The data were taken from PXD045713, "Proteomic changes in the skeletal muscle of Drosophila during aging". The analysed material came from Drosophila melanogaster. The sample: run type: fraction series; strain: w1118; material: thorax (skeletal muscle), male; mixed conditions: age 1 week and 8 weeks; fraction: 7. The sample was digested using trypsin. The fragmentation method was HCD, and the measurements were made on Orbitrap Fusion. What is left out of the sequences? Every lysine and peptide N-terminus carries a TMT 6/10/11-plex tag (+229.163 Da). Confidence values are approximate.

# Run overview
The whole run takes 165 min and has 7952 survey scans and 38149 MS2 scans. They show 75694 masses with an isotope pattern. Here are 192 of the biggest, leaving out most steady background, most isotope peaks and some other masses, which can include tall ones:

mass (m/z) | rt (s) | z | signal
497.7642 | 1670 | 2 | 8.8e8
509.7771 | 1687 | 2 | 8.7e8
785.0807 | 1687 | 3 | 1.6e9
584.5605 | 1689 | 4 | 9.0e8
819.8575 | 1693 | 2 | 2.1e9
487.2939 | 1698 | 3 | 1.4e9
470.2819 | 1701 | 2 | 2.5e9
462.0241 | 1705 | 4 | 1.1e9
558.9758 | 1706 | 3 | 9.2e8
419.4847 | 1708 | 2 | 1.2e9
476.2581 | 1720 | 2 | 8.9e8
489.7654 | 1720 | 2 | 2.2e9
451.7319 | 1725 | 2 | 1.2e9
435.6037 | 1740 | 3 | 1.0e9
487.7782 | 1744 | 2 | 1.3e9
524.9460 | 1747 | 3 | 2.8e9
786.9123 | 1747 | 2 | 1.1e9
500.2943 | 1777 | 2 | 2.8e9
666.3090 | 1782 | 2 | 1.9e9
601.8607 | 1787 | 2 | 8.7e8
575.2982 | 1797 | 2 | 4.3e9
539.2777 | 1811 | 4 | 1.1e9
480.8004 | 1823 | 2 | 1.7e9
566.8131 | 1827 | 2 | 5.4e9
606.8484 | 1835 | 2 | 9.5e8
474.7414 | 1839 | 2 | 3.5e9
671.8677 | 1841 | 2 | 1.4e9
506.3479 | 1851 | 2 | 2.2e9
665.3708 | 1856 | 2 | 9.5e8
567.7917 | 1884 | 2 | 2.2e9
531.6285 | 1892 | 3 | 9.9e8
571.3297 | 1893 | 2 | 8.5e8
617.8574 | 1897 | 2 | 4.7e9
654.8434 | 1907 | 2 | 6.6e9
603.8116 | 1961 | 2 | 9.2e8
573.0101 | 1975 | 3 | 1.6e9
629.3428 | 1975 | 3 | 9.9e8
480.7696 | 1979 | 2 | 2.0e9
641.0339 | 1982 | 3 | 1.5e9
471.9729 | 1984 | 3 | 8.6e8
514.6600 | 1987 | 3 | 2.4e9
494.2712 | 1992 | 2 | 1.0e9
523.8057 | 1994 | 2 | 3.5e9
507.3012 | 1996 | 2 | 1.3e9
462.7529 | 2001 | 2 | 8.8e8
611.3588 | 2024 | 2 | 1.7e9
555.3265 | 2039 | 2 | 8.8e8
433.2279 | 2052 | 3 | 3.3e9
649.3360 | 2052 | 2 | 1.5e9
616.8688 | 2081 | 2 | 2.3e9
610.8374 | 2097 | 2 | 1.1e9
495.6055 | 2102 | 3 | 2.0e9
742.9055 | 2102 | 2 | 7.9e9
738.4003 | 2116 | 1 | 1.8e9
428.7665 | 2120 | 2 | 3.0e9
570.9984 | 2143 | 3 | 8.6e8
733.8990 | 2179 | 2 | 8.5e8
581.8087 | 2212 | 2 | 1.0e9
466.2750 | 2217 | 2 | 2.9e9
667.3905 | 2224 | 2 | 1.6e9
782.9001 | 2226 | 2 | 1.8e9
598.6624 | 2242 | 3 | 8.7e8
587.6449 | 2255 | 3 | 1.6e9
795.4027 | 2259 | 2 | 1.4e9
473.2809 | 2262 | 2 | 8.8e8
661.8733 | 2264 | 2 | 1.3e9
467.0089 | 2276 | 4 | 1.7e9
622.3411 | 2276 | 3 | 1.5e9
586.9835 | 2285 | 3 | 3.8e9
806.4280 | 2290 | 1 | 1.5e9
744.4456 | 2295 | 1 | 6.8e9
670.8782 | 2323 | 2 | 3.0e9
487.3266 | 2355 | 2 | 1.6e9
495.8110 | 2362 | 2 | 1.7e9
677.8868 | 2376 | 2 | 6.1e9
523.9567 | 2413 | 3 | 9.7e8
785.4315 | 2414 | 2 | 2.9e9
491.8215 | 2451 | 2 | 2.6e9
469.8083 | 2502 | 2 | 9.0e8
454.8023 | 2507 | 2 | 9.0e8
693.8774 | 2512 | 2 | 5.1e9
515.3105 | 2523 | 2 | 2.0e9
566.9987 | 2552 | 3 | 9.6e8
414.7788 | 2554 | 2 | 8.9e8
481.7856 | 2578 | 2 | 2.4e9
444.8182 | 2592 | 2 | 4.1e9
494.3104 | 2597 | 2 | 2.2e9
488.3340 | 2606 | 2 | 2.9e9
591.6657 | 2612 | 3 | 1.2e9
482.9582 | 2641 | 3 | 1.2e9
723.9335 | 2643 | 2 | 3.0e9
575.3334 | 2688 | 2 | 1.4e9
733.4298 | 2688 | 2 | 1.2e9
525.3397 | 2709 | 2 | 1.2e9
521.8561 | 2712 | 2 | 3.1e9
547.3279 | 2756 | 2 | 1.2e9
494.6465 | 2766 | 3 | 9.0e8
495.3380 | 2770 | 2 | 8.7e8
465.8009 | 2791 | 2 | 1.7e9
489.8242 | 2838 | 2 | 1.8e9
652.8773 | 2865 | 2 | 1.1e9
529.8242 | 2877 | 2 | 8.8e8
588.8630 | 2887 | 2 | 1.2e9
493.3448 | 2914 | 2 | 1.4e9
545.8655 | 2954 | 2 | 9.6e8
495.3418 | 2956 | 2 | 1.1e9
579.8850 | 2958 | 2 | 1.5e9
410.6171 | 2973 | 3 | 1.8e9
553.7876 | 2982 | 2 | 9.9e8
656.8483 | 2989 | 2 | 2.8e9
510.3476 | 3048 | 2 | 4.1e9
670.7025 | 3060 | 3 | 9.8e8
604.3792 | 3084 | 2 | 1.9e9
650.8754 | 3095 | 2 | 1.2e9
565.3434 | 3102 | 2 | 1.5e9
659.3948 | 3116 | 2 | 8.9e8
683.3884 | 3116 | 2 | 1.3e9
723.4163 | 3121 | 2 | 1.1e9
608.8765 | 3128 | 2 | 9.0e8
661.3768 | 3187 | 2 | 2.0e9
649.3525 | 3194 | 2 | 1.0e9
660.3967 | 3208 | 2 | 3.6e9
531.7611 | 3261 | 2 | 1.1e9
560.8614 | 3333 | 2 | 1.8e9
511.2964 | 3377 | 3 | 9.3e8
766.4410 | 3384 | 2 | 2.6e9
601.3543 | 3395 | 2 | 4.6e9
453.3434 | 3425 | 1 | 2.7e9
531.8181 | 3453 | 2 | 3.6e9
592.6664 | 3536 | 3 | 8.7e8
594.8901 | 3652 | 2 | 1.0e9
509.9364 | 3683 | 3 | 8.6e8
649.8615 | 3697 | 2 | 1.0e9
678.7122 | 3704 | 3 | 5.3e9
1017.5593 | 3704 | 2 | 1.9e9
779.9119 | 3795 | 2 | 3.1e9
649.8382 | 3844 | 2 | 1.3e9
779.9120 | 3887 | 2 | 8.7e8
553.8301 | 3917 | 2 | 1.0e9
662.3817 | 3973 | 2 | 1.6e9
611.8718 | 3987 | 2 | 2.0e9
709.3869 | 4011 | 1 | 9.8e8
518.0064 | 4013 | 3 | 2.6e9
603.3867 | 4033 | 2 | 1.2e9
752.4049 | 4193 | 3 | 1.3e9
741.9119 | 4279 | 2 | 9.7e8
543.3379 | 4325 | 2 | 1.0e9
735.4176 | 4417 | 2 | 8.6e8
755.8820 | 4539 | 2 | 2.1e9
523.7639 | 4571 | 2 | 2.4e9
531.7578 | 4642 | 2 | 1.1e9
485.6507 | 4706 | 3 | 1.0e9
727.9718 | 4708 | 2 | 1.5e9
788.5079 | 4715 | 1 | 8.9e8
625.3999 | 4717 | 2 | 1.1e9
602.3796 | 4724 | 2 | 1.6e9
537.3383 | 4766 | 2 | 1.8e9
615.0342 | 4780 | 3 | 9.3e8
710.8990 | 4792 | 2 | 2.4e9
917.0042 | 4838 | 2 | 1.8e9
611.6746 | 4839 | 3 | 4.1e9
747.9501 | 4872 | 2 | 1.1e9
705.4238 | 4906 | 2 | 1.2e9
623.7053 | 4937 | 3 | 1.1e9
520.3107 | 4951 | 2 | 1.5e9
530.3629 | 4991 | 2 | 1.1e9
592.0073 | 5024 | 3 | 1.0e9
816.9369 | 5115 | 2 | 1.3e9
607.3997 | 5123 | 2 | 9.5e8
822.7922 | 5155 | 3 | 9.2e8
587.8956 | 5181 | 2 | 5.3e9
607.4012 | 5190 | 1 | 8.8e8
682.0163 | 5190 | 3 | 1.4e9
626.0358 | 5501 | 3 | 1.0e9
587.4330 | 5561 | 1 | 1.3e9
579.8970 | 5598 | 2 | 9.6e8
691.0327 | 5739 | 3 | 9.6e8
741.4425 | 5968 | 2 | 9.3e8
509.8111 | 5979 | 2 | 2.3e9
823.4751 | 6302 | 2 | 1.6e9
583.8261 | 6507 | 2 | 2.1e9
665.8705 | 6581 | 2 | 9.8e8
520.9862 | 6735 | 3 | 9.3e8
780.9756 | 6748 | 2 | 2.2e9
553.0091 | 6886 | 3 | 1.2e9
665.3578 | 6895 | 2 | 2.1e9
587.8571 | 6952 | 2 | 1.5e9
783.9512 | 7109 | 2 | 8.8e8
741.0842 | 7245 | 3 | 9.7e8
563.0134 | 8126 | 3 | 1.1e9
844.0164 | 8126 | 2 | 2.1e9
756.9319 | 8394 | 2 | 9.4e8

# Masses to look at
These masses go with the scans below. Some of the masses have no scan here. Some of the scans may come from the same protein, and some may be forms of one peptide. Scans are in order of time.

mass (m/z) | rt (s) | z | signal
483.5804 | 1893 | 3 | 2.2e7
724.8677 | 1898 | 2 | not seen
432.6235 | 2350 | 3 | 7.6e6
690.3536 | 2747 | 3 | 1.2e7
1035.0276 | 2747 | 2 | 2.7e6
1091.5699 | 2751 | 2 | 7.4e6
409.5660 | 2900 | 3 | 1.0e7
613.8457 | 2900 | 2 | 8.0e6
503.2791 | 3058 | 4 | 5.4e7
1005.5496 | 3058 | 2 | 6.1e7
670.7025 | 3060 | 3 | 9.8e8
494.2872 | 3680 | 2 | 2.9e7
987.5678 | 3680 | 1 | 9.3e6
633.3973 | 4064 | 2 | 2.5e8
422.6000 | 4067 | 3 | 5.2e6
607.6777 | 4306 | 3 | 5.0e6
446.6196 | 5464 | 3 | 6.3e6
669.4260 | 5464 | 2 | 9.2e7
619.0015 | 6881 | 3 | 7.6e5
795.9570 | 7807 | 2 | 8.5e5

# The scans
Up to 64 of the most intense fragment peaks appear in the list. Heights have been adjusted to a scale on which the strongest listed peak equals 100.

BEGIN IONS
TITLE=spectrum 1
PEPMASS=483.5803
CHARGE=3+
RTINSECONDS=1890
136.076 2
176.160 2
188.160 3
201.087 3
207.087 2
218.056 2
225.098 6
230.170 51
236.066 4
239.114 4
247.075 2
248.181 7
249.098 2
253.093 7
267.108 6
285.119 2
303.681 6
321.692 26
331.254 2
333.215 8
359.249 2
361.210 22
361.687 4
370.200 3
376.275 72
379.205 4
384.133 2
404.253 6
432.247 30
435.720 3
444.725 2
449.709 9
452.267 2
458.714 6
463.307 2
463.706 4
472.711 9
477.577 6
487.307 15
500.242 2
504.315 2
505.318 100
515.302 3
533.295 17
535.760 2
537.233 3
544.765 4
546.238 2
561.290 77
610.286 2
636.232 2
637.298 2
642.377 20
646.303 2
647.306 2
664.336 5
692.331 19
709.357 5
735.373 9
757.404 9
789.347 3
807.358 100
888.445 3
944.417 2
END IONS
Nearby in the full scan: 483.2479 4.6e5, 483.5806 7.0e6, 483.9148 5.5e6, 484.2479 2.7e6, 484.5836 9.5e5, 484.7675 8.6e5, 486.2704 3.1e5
Annotated peaks:
y2 505.32
b5 807.36
b3 561.29
y1 376.28
whole tag 230.17
b2 432.25
y3(2+) 321.69
b1 361.21
y3 642.38
b4 692.33
a3 533.30
y2-H2O 487.31
b6(2+) 472.71
y4 757.40
a1 333.22
internal DH 253.09
a2 404.25
parent-H2O(3+) 477.58
internal DH-CO 225.10
internal HE 267.11
a4 664.34
b6-H2O(2+) 463.71
y4(2+) 379.21
internal HE-CO 239.11
y7(2+) 544.77
b7(2+) 537.23
y5 888.45
y5-H2O(2+) 435.72
internal AE 201.09
y4-H2O(2+) 370.20
b5-H2O 789.35
internal HE-H2O 249.10
y5(2+) 444.73
y1-NH3 359.25
internal MDH 384.13
y7-H2O(2+) 535.76
y6-H2O(2+) 500.24
internal MD 247.08
b6 944.42
Proposed peptides:
1. MAEMDHEK, probability 0.99
Source protein: Hsp90 co-chaperone Cdc37 (Cdc37, Q24276)

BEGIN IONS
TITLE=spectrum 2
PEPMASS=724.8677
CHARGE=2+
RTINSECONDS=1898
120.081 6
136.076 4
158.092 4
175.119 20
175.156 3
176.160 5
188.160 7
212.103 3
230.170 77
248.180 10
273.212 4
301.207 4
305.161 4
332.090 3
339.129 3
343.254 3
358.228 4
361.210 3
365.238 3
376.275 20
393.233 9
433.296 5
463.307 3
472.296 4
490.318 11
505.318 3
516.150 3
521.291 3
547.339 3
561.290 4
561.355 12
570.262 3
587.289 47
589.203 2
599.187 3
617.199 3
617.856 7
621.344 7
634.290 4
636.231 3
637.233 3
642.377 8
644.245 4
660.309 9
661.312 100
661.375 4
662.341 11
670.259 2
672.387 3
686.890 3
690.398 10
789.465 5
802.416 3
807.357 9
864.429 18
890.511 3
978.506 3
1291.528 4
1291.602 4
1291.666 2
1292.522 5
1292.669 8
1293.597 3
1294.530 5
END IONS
The same neutral mass as scan 1, at another charge and at about the same time. Recurring here: scan 1's b1, b3, b5, y1, y2 and y3.
Annotated peaks:
whole tag 230.17
y1 376.28
b5 807.36
y3 642.38
b3 561.29
b1 361.21
y2 505.32
Proposed peptides:
1. MAEMDHEK, probability 0.90
Source protein: Hsp90 co-chaperone Cdc37 (Cdc37, Q24276)

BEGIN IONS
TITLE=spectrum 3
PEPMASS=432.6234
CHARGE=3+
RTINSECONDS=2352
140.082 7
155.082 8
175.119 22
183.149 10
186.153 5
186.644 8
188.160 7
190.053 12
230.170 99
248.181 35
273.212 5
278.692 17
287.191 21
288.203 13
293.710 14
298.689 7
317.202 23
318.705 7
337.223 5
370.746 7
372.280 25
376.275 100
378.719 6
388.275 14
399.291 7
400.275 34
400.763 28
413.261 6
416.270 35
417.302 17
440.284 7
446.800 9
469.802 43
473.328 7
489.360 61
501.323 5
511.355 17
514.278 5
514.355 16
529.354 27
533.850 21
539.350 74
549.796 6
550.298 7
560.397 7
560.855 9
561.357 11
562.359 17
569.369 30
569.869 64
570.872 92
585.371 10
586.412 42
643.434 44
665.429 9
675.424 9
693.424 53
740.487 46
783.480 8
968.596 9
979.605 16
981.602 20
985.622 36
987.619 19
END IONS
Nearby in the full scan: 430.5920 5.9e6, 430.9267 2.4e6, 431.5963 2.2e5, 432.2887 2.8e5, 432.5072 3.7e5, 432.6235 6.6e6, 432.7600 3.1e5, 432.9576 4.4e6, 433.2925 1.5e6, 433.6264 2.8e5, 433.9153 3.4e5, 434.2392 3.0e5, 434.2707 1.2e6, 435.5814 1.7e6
Annotated peaks: no ion series assigned
Proposed peptides: no confident match

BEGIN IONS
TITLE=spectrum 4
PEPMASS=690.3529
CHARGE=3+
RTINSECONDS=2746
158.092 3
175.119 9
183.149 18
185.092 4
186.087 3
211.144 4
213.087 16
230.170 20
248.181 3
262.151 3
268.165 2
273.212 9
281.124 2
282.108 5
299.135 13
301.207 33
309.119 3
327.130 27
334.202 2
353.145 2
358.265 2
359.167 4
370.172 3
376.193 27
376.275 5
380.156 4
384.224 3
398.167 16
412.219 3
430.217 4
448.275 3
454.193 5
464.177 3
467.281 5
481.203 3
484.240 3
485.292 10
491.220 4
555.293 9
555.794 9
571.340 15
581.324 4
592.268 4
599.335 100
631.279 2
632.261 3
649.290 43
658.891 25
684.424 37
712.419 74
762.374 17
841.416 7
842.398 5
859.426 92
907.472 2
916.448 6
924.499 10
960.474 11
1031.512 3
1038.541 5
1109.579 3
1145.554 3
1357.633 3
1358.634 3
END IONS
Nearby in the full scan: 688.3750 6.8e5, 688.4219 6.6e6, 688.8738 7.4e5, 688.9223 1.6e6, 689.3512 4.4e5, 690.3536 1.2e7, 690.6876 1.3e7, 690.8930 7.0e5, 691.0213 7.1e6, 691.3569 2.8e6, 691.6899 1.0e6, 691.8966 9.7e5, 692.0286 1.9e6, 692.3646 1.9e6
Annotated peaks:
b4 599.34
y8 859.43
b5 712.42
y6 649.29
a5 684.42
b1 301.21
y3 376.19
internal PDN 327.13
whole tag 230.17
internal LP-CO 183.15
y7 762.37
internal PD 213.09
internal PDNA 398.17
a4 571.34
internal PSN 299.14
y9 960.47
b3 485.29
b7 924.50
a1 273.21
y1 175.12
y8-H2O 841.42
b3-H2O 467.28
b8 1038.54
y8-NH3 842.40
y5 592.27
internal PS 185.09
b4-H2O 581.32
y3-NH3 359.17
internal LP 211.14
y4 491.22
y8(2+) 430.22
y10 1031.51
y1-NH3 158.09
y2 262.15
y11 1145.55
y13 13C 1358.63
y6-NH3 632.26
internal PSNL 412.22
b9 1109.58
internal NA 186.09
y13 1357.63
internal PIGTD 484.24
y6-H2O 631.28
internal PSN-H2O 281.12
b7-NH3 907.47
internal PIG 268.17
Proposed peptides:
1. APSNLPDNATPIGTDNSR, probability 0.99
Source protein: Dystrobrevin, isoform F (Dyb, A8DYB7)

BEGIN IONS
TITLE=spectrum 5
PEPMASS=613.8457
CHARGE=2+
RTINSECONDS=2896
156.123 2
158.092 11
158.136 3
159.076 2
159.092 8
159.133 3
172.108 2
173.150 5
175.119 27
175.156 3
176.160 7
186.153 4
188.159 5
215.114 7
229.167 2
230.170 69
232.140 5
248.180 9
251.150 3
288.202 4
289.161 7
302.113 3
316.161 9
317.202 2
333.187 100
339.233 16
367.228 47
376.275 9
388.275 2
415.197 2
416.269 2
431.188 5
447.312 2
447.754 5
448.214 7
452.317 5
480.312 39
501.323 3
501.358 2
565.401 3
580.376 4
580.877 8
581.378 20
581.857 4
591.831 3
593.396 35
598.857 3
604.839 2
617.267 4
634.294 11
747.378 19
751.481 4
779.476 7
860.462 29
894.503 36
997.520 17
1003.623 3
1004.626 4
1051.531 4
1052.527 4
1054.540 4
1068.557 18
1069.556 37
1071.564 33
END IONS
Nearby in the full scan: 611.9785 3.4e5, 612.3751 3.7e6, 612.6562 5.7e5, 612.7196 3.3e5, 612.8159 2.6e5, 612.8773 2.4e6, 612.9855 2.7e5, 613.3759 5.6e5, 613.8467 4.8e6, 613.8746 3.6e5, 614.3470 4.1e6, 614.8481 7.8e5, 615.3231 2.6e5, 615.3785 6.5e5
Annotated peaks:
y3 333.19
whole tag 230.17
b1 367.23
b2 480.31
b5 894.50
b3 593.40
y7 860.46
y1 175.12
y6 747.38
a1 339.23
y1-NH3 158.09
y5 634.29
y3-NH3 316.16
immonium W 159.09
y2-NH3 215.11
b4 779.48
y4 448.21
a2 452.32
b5(2+) 447.75
y4-NH3 431.19
y2 232.14
a4 751.48
y5-NH3 617.27
a3 565.40
internal WD 302.11
internal LWD 415.20
parent-H2O(2+) 604.84
internal TG 159.08
Proposed peptides:
1. HLLWDTGR, probability 0.99
Source protein: RH04289p (SdhC, Q8MYW1)

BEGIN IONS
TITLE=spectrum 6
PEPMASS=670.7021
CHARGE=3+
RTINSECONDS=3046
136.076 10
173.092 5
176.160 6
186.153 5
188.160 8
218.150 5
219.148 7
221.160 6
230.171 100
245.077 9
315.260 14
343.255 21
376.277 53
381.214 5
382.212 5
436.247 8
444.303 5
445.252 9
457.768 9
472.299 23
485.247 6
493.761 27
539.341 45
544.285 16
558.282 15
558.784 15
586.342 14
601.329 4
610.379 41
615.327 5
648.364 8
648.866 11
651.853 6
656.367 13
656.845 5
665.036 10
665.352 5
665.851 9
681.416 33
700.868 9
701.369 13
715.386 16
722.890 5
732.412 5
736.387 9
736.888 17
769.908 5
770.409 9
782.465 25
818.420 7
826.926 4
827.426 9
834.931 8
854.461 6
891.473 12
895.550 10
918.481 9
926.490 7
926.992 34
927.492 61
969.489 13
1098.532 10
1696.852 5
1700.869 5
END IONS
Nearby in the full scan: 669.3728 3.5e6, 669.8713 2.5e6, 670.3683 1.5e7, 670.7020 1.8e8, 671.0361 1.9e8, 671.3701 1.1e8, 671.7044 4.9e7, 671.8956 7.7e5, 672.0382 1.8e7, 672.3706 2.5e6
Annotated peaks:
whole tag 230.17
y1 376.28
y2 539.34
y3 610.38
y4 681.42
b6(2+) 493.76
y5 782.47
b2 472.30
b1 343.26
b4 715.39
b7(2+) 13C 558.78
b7(2+) 558.28
b3 586.34
a1 315.26
b10(2+) 13C 701.37
b6-NH3 969.49
y9(2+) 13C 648.87
b7-NH3 1098.53
y6 895.55
immonium Y 136.08
b10(2+) 700.87
b11(2+) 736.39
internal DE 245.08
y9(2+) 648.36
b5(2+) 436.25
b5-NH3 854.46
b6-NH3(2+) 485.25
a2 444.30
b9(2+) 665.35
internal TA 173.09
y11(2+) 769.91
Proposed peptides:
1. LENERDELTAAYK, probability 0.99
Source protein: Paramyosin, long form (Prm, P35415)

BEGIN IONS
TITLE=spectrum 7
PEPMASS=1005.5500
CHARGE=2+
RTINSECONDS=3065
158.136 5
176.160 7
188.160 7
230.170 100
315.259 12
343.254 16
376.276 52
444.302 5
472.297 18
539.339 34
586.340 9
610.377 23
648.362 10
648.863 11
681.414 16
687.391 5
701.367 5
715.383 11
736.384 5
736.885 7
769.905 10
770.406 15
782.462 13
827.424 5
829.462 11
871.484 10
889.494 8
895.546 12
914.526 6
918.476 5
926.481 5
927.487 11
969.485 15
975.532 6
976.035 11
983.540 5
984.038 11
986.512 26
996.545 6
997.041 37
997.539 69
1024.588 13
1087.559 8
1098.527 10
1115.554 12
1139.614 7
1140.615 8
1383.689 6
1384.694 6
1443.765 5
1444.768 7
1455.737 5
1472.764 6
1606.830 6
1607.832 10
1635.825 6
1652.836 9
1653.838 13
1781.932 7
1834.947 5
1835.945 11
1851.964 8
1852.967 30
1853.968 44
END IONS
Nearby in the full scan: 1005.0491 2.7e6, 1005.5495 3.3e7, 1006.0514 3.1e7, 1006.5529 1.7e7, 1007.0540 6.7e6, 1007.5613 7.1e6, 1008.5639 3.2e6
Same neutral mass as scan 6, at another charge and at about the same time. Shared peaks include scan 6's y1, y2, y3, y4, y5, y6, y9(2+) and y11(2+).
Annotated peaks:
whole tag 230.17
parent-NH3(2+) 13C 997.54
y1 376.28
parent-NH3(2+) 997.04
y2 539.34
b6 986.51
y3 610.38
b2 472.30
y4 681.41
b1 343.25
y11(2+) 13C 770.41
b6-NH3 969.49
y5 782.46
y7 1024.59
y6 895.55
a1 315.26
b7 1115.55
b4 715.38
y9(2+) 13C 648.86
b7-NH3 1098.53
b5 871.48
y9(2+) 648.36
y11(2+) 769.91
b3 586.34
a7 1087.56
y8 13C 1140.62
y8 1139.61
b11(2+) 13C 736.89
parent-H2O(2+) 996.55
b10-NH3 13C 1384.69
b10-NH3 1383.69
b11(2+) 736.38
a4 687.39
a2 444.30
Proposed peptides:
1. LENERDELTAAYK, probability 0.99
Source protein: Paramyosin, long form (Prm, P35415)

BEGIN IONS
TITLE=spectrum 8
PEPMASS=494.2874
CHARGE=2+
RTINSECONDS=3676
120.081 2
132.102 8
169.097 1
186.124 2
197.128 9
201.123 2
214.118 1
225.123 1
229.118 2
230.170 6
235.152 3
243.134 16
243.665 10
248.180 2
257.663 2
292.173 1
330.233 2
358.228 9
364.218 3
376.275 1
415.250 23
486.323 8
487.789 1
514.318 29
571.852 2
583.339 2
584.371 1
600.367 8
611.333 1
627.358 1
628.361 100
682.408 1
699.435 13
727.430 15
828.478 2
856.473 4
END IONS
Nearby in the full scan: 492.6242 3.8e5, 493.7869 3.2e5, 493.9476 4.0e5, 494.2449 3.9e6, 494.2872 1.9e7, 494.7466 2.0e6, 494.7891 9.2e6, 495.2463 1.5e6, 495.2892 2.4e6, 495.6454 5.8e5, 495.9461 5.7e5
Annotated peaks:
b4 628.36
b3 514.32
b2 415.25
y2-H2O 243.13
b5 727.43
a5 699.44
b1 358.23
a4 600.37
a3 486.32
y1 132.10
whole tag 230.17
b6 856.47
internal VE 229.12
internal VN-CO 186.12
a1 330.23
a6 828.48
internal VE-CO 201.12
internal VN 214.12
b4-NH3 611.33
Proposed peptides:
1. QGVNVEL, probability 0.99
Source protein: Adipocyte plasma membrane-associated protein Hemomucin (Hmu, Q9VB46)

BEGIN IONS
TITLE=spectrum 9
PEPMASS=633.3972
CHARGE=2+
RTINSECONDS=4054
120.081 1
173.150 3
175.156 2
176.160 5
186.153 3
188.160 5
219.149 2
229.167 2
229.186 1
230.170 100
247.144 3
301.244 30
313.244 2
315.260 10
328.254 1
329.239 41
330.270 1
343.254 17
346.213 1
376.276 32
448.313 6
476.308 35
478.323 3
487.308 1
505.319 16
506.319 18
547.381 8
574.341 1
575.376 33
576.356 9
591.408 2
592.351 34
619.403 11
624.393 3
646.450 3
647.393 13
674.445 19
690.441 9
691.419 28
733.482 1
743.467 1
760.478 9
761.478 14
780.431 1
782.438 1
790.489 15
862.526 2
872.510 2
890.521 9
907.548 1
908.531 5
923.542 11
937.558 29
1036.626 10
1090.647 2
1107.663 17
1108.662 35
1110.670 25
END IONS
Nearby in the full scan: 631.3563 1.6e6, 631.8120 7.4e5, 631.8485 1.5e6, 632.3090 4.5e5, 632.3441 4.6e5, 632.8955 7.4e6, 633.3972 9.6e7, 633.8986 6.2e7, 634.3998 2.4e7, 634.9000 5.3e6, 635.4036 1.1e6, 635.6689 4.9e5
Annotated peaks:
whole tag 230.17
b1 329.24
b2 476.31
y3 592.35
b3 575.38
y1 376.28
a1 301.24
y6 937.56
y4 691.42
b4 674.45
y2 505.32
y5 790.49
b5 761.48
b6 890.52
a3 547.38
a2 448.31
internal FV 247.14
parent-H2O(2+) 624.39
a4 646.45
internal FV-CO 219.15
a6 862.53
b6-H2O 872.51
y2-H2O 487.31
b5-H2O 743.47
y3-H2O 574.34
y4(2+) 346.21
a5 733.48
immonium F 120.08
Proposed peptides:
1. VFVVSEK, probability 0.98
Source protein: BolA-like protein DDB_G0274169 (CG13621, Q9VC53)

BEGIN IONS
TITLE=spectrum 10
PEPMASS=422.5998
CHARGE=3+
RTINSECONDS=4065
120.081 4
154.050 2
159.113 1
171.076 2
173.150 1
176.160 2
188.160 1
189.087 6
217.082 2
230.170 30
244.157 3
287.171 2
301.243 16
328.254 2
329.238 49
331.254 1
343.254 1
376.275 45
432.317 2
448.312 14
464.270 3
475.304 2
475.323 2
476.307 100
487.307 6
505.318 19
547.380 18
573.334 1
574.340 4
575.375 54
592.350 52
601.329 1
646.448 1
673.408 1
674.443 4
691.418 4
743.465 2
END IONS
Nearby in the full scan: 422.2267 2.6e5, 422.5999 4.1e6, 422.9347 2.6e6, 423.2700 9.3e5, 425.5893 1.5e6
Same neutral mass as scan 9, at another charge and at about the same time. The peaks in common include that scan's b1, b2, b3, b4, y1, y2, y3 and y4.
Annotated peaks:
b2 476.31
b3 575.38
y3 592.35
b1 329.24
y1 376.28
whole tag 230.17
y2 505.32
a3 547.38
a1 301.24
a2 448.31
y2-H2O 487.31
internal SE-CO 189.09
b4 674.44
y3-H2O 574.34
immonium F 120.08
y4 691.42
y2-H2O(2+) 244.16
b5-H2O 743.47
internal SE 217.08
a4 646.45
y4-H2O 673.41
Proposed peptides:
1. VFVVSEK, probability 0.99
Source protein: BolA-like protein DDB_G0274169 (CG13621, Q9VC53)

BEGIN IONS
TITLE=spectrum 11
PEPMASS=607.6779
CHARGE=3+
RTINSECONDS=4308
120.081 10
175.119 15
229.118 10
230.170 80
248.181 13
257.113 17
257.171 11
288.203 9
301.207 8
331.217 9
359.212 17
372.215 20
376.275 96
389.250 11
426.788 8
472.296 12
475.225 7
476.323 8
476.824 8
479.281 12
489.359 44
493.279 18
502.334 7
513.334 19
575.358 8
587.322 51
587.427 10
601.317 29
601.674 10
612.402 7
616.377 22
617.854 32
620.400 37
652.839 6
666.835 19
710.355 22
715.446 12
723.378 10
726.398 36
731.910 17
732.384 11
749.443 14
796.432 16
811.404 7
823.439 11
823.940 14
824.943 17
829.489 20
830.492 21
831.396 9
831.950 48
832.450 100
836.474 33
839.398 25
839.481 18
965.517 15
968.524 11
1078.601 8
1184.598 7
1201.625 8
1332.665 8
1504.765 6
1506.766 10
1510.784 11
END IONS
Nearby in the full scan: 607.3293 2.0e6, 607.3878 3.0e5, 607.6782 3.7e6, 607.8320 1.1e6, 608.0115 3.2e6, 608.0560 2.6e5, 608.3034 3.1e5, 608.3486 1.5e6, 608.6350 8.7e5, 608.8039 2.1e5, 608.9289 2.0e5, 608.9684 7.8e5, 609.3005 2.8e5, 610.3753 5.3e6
Annotated peaks:
y1 376.28
whole tag 230.17
b3 587.32
y2 489.36
y3 620.40
b4-NH3 726.40
y5 836.47
y8(2+) 617.85
b8(2+) 601.32
b4(2+) 372.22
b9(2+) 666.84
b6(2+) 493.28
b5-NH3 839.48
y10(2+) 731.91
b1 359.21
y6 965.52
y4 749.44
b2 472.30
b6-NH3 968.52
b10(2+) 723.38
internal LD 229.12
parent-H2O(3+) 601.67
a1 331.22
b8 1201.63
y7 1078.60
b9 1332.67
b8-NH3 1184.60
Proposed peptides:
1. ELDRIESEMIK, probability 0.99
Source protein: Hsp90 co-chaperone Cdc37 (Cdc37, Q24276)

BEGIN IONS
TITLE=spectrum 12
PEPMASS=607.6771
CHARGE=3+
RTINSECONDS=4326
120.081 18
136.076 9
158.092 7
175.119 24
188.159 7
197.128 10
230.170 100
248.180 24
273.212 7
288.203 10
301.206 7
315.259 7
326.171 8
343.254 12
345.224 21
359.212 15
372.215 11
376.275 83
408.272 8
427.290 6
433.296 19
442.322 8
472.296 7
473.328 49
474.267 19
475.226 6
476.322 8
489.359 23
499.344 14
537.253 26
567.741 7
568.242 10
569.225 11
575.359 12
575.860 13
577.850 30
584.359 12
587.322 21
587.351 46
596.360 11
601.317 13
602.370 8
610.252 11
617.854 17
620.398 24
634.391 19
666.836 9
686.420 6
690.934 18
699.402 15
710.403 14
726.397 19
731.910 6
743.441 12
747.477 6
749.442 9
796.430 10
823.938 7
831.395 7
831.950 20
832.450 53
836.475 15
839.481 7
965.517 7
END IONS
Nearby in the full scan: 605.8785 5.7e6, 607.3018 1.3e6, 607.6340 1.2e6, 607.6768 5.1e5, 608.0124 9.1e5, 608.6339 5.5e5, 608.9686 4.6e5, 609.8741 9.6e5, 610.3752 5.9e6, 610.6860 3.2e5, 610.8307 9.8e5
Same precursor as scan 11 and at about the same time. Recurring here: that scan's y1, y2, y3, y4, y5, y6, y8(2+) and y10(2+).
Annotated peaks:
whole tag 230.17
y1 376.28
y3 620.40
y2 489.36
b3 587.32
b4-NH3 726.40
y8(2+) 617.85
y5 836.48
b1 359.21
b8(2+) 601.32
b4(2+) 372.22
y4 749.44
b9(2+) 666.84
b5-NH3 839.48
y6 965.52
b2 472.30
y10(2+) 731.91
Proposed peptides:
1. ELDRIESEMIK, probability 0.99
Source protein: Hsp90 co-chaperone Cdc37 (Cdc37, Q24276)

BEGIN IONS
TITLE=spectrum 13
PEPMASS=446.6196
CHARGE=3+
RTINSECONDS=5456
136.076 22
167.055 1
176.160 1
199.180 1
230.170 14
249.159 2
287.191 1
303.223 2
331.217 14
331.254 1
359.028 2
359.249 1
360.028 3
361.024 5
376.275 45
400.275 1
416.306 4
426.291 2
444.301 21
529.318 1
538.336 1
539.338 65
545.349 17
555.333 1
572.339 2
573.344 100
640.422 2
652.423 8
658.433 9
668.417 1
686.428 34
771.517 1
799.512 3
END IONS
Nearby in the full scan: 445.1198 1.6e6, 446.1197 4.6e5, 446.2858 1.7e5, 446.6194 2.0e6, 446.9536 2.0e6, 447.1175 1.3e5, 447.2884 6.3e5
Annotated peaks:
b3 573.34
y2 539.34
y1 376.28
b4 686.43
immonium Y 136.08
b2 444.30
a3 545.35
b1 331.22
whole tag 230.17
a4 658.43
y3 652.42
a2 416.31
b5 799.51
a1 303.22
b2-H2O 426.29
b3-H2O 555.33
y1-NH3 359.25
a5 771.52
b4-H2O 668.42
Proposed peptides:
1. TLELLYK, probability 0.99
Source protein: Phosphate carrier protein, mitochondrial (Mpcp1, Q7JUS9)

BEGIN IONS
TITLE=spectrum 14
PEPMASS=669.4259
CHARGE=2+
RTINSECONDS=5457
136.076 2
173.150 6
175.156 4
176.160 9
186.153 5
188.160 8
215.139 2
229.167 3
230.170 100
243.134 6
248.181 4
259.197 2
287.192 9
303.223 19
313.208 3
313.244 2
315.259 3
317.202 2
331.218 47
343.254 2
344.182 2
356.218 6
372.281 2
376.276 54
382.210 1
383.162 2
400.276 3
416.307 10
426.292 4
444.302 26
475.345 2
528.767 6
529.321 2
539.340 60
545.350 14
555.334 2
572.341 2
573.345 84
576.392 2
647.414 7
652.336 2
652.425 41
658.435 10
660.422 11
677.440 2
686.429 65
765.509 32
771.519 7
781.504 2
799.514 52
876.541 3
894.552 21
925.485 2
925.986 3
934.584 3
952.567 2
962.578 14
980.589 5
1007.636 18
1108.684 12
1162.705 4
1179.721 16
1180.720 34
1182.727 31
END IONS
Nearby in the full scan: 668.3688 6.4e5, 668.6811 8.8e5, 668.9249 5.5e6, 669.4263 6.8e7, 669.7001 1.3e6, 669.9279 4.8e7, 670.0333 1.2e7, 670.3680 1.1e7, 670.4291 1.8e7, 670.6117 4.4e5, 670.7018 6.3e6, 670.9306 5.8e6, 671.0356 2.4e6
The same neutral mass as scan 13, at another charge and at about the same time. The peaks in common include that scan's b1, b2, b3, b4, b5, y1, y2 and y3.
Annotated peaks:
whole tag 230.17
b3 573.35
b4 686.43
y2 539.34
y1 376.28
b5 799.51
b1 331.22
y3 652.43
y4 765.51
b2 444.30
y5 894.55
a1 303.22
y6 1007.64
a3 545.35
b6 962.58
parent-H2O(2+) 660.42
a4 658.44
a2 416.31
a5 771.52
internal LE 243.13
internal LEL 356.22
b2-H2O 426.29
a6 934.58
y5-H2O 876.54
internal LE-CO 215.14
b5-H2O 781.50
b3-H2O 555.33
immonium Y 136.08
Proposed peptides:
1. TLELLYK, probability 0.99
Source protein: Phosphate carrier protein, mitochondrial (Mpcp1, Q7JUS9)

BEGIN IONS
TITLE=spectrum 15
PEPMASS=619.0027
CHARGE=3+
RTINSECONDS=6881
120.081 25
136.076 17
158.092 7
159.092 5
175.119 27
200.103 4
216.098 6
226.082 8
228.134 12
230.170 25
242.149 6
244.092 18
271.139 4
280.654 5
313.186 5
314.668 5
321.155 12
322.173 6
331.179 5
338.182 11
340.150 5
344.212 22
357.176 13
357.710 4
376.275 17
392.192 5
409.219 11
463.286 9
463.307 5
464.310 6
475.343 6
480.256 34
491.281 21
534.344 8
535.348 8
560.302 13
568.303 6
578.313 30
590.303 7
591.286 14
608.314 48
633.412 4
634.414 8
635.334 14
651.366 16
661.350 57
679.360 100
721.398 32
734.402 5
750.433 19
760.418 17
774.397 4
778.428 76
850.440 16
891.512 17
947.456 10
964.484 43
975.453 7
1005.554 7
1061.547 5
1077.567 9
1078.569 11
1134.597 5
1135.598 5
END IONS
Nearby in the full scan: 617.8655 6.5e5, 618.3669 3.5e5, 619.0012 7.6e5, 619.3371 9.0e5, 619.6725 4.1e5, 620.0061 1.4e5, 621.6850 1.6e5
Annotated peaks:
b4 679.36
b5 778.43
b4-H2O 661.35
y5 608.31
y8 964.48
y4 480.26
y6 721.40
b3 578.31
y1 175.12
immonium F 120.08
whole tag 230.17
b1 344.21
b2 491.28
a5 750.43
internal NE 244.09
b5-H2O 760.42
b6 891.51
immonium Y 136.08
y7 850.44
a4 651.37
y5-NH3 591.29
b3-H2O 560.30
internal INE 357.18
y2-NH3 321.16
internal IN 228.13
y9 13C 1078.57
y2 338.18
y3 409.22
y8-NH3 947.46
a2 463.29
y9 1077.57
internal NE-H2O 226.08
b7 1005.55
y1-NH3 158.09
internal LQ 242.15
internal NE-CO 216.10
b8 13C 1135.60
y3-NH3 392.19
b8 1134.60
internal LQA 313.19
internal QA 200.10
internal QAA 271.14
Proposed peptides:
1. NFSTVINELQAAYR, probability 0.99
Source protein: Protostome-specific GEF, isoform E (PsGEF, Q7KVY9)

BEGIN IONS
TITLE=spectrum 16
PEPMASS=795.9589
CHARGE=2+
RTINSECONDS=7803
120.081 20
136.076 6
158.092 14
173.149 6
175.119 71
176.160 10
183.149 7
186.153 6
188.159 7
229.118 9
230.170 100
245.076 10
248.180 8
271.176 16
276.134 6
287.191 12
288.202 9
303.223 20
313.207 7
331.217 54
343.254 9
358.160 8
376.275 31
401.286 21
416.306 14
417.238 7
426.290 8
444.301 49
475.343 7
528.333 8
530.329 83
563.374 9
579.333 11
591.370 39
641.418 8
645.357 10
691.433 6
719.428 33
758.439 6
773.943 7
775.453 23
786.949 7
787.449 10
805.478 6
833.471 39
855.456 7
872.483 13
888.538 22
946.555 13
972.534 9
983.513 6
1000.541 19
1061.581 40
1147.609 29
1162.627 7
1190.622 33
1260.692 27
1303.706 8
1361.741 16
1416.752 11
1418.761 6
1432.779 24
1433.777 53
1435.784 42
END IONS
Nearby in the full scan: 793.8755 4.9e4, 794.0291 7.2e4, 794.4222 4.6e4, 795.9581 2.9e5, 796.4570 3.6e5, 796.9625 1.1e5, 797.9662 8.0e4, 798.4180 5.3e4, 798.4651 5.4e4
Annotated peaks:
whole tag 230.17
y4 530.33
y1 175.12
b1 331.22
b2 444.30
b7 1061.58
b3 591.37
b5 833.47
b8 1190.62
b4 719.43
y9 1147.61
y10 1260.69
y3 401.29
immonium F 120.08
a1 303.22
y8 1000.54
y2-NH3 271.18
a2 416.31
y1-NH3 158.09
y7 872.48
b6 946.56
internal DE 245.08
parent-NH3(2+) 787.45
y5 645.36
internal ID 229.12
y2 288.20
a3 563.37
internal IDE 358.16
b9 1303.71
b2-H2O 426.29
parent-H2O(2+) 786.95
a8 1162.63
y7-NH3 855.46
y8-NH3 983.51
y6 758.44
a5 805.48
internal FQ 276.13
a4 691.43
Proposed peptides:
1. TLFQNIDELLR, probability 0.99
Source protein: Protostome-specific GEF, isoform E (PsGEF, Q7KVY9)

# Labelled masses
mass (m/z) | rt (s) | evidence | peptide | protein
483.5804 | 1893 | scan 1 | MAEMDHEK | Cdc37
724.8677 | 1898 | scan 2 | MAEMDHEK | Cdc37
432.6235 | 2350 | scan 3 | not assigned | -
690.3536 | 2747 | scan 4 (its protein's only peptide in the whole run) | APSNLPDNATPIGTDNSR | Dyb (rests on one peptide)
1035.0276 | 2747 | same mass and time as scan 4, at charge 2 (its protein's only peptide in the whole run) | APSNLPDNATPIGTDNSR | Dyb (rests on one peptide)
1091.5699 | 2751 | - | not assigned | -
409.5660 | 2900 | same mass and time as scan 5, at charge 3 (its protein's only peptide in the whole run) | HLLWDTGR | SdhC (rests on one peptide)
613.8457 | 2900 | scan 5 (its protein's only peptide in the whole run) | HLLWDTGR | SdhC (rests on one peptide)
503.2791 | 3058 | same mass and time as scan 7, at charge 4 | LENERDELTAAYK | Prm
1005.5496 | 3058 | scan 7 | LENERDELTAAYK | Prm
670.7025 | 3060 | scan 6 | LENERDELTAAYK | Prm
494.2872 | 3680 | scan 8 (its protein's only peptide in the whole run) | QGVNVEL | Hmu (rests on one peptide)
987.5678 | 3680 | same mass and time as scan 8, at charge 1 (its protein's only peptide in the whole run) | QGVNVEL | Hmu (rests on one peptide)
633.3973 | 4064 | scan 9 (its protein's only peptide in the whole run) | VFVVSEK | BolA-like protein DDB_G0274169 (Q9VC53) (rests on one peptide)
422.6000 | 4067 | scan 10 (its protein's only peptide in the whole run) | VFVVSEK | BolA-like protein DDB_G0274169 (Q9VC53) (rests on one peptide)
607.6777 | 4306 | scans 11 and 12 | ELDRIESEMIK | Cdc37
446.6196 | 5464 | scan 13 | TLELLYK | Mpcp1
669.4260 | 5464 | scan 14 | TLELLYK | Mpcp1
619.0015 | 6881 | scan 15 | NFSTVINELQAAYR | PsGEF
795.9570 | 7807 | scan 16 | TLFQNIDELLR | PsGEF

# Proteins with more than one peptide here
- Scans 1, 2, 11 and 12: 2 peptides of Hsp90 co-chaperone Cdc37 (Cdc37, Q24276). These scans cover residues 40-47 and 91-101 of its 389 residues.
- Scans 15 and 16: 2 peptides of Protostome-specific GEF, isoform E (PsGEF, Q7KVY9). These scans cover residues 867-877 and 991-1004 of its 2777 residues.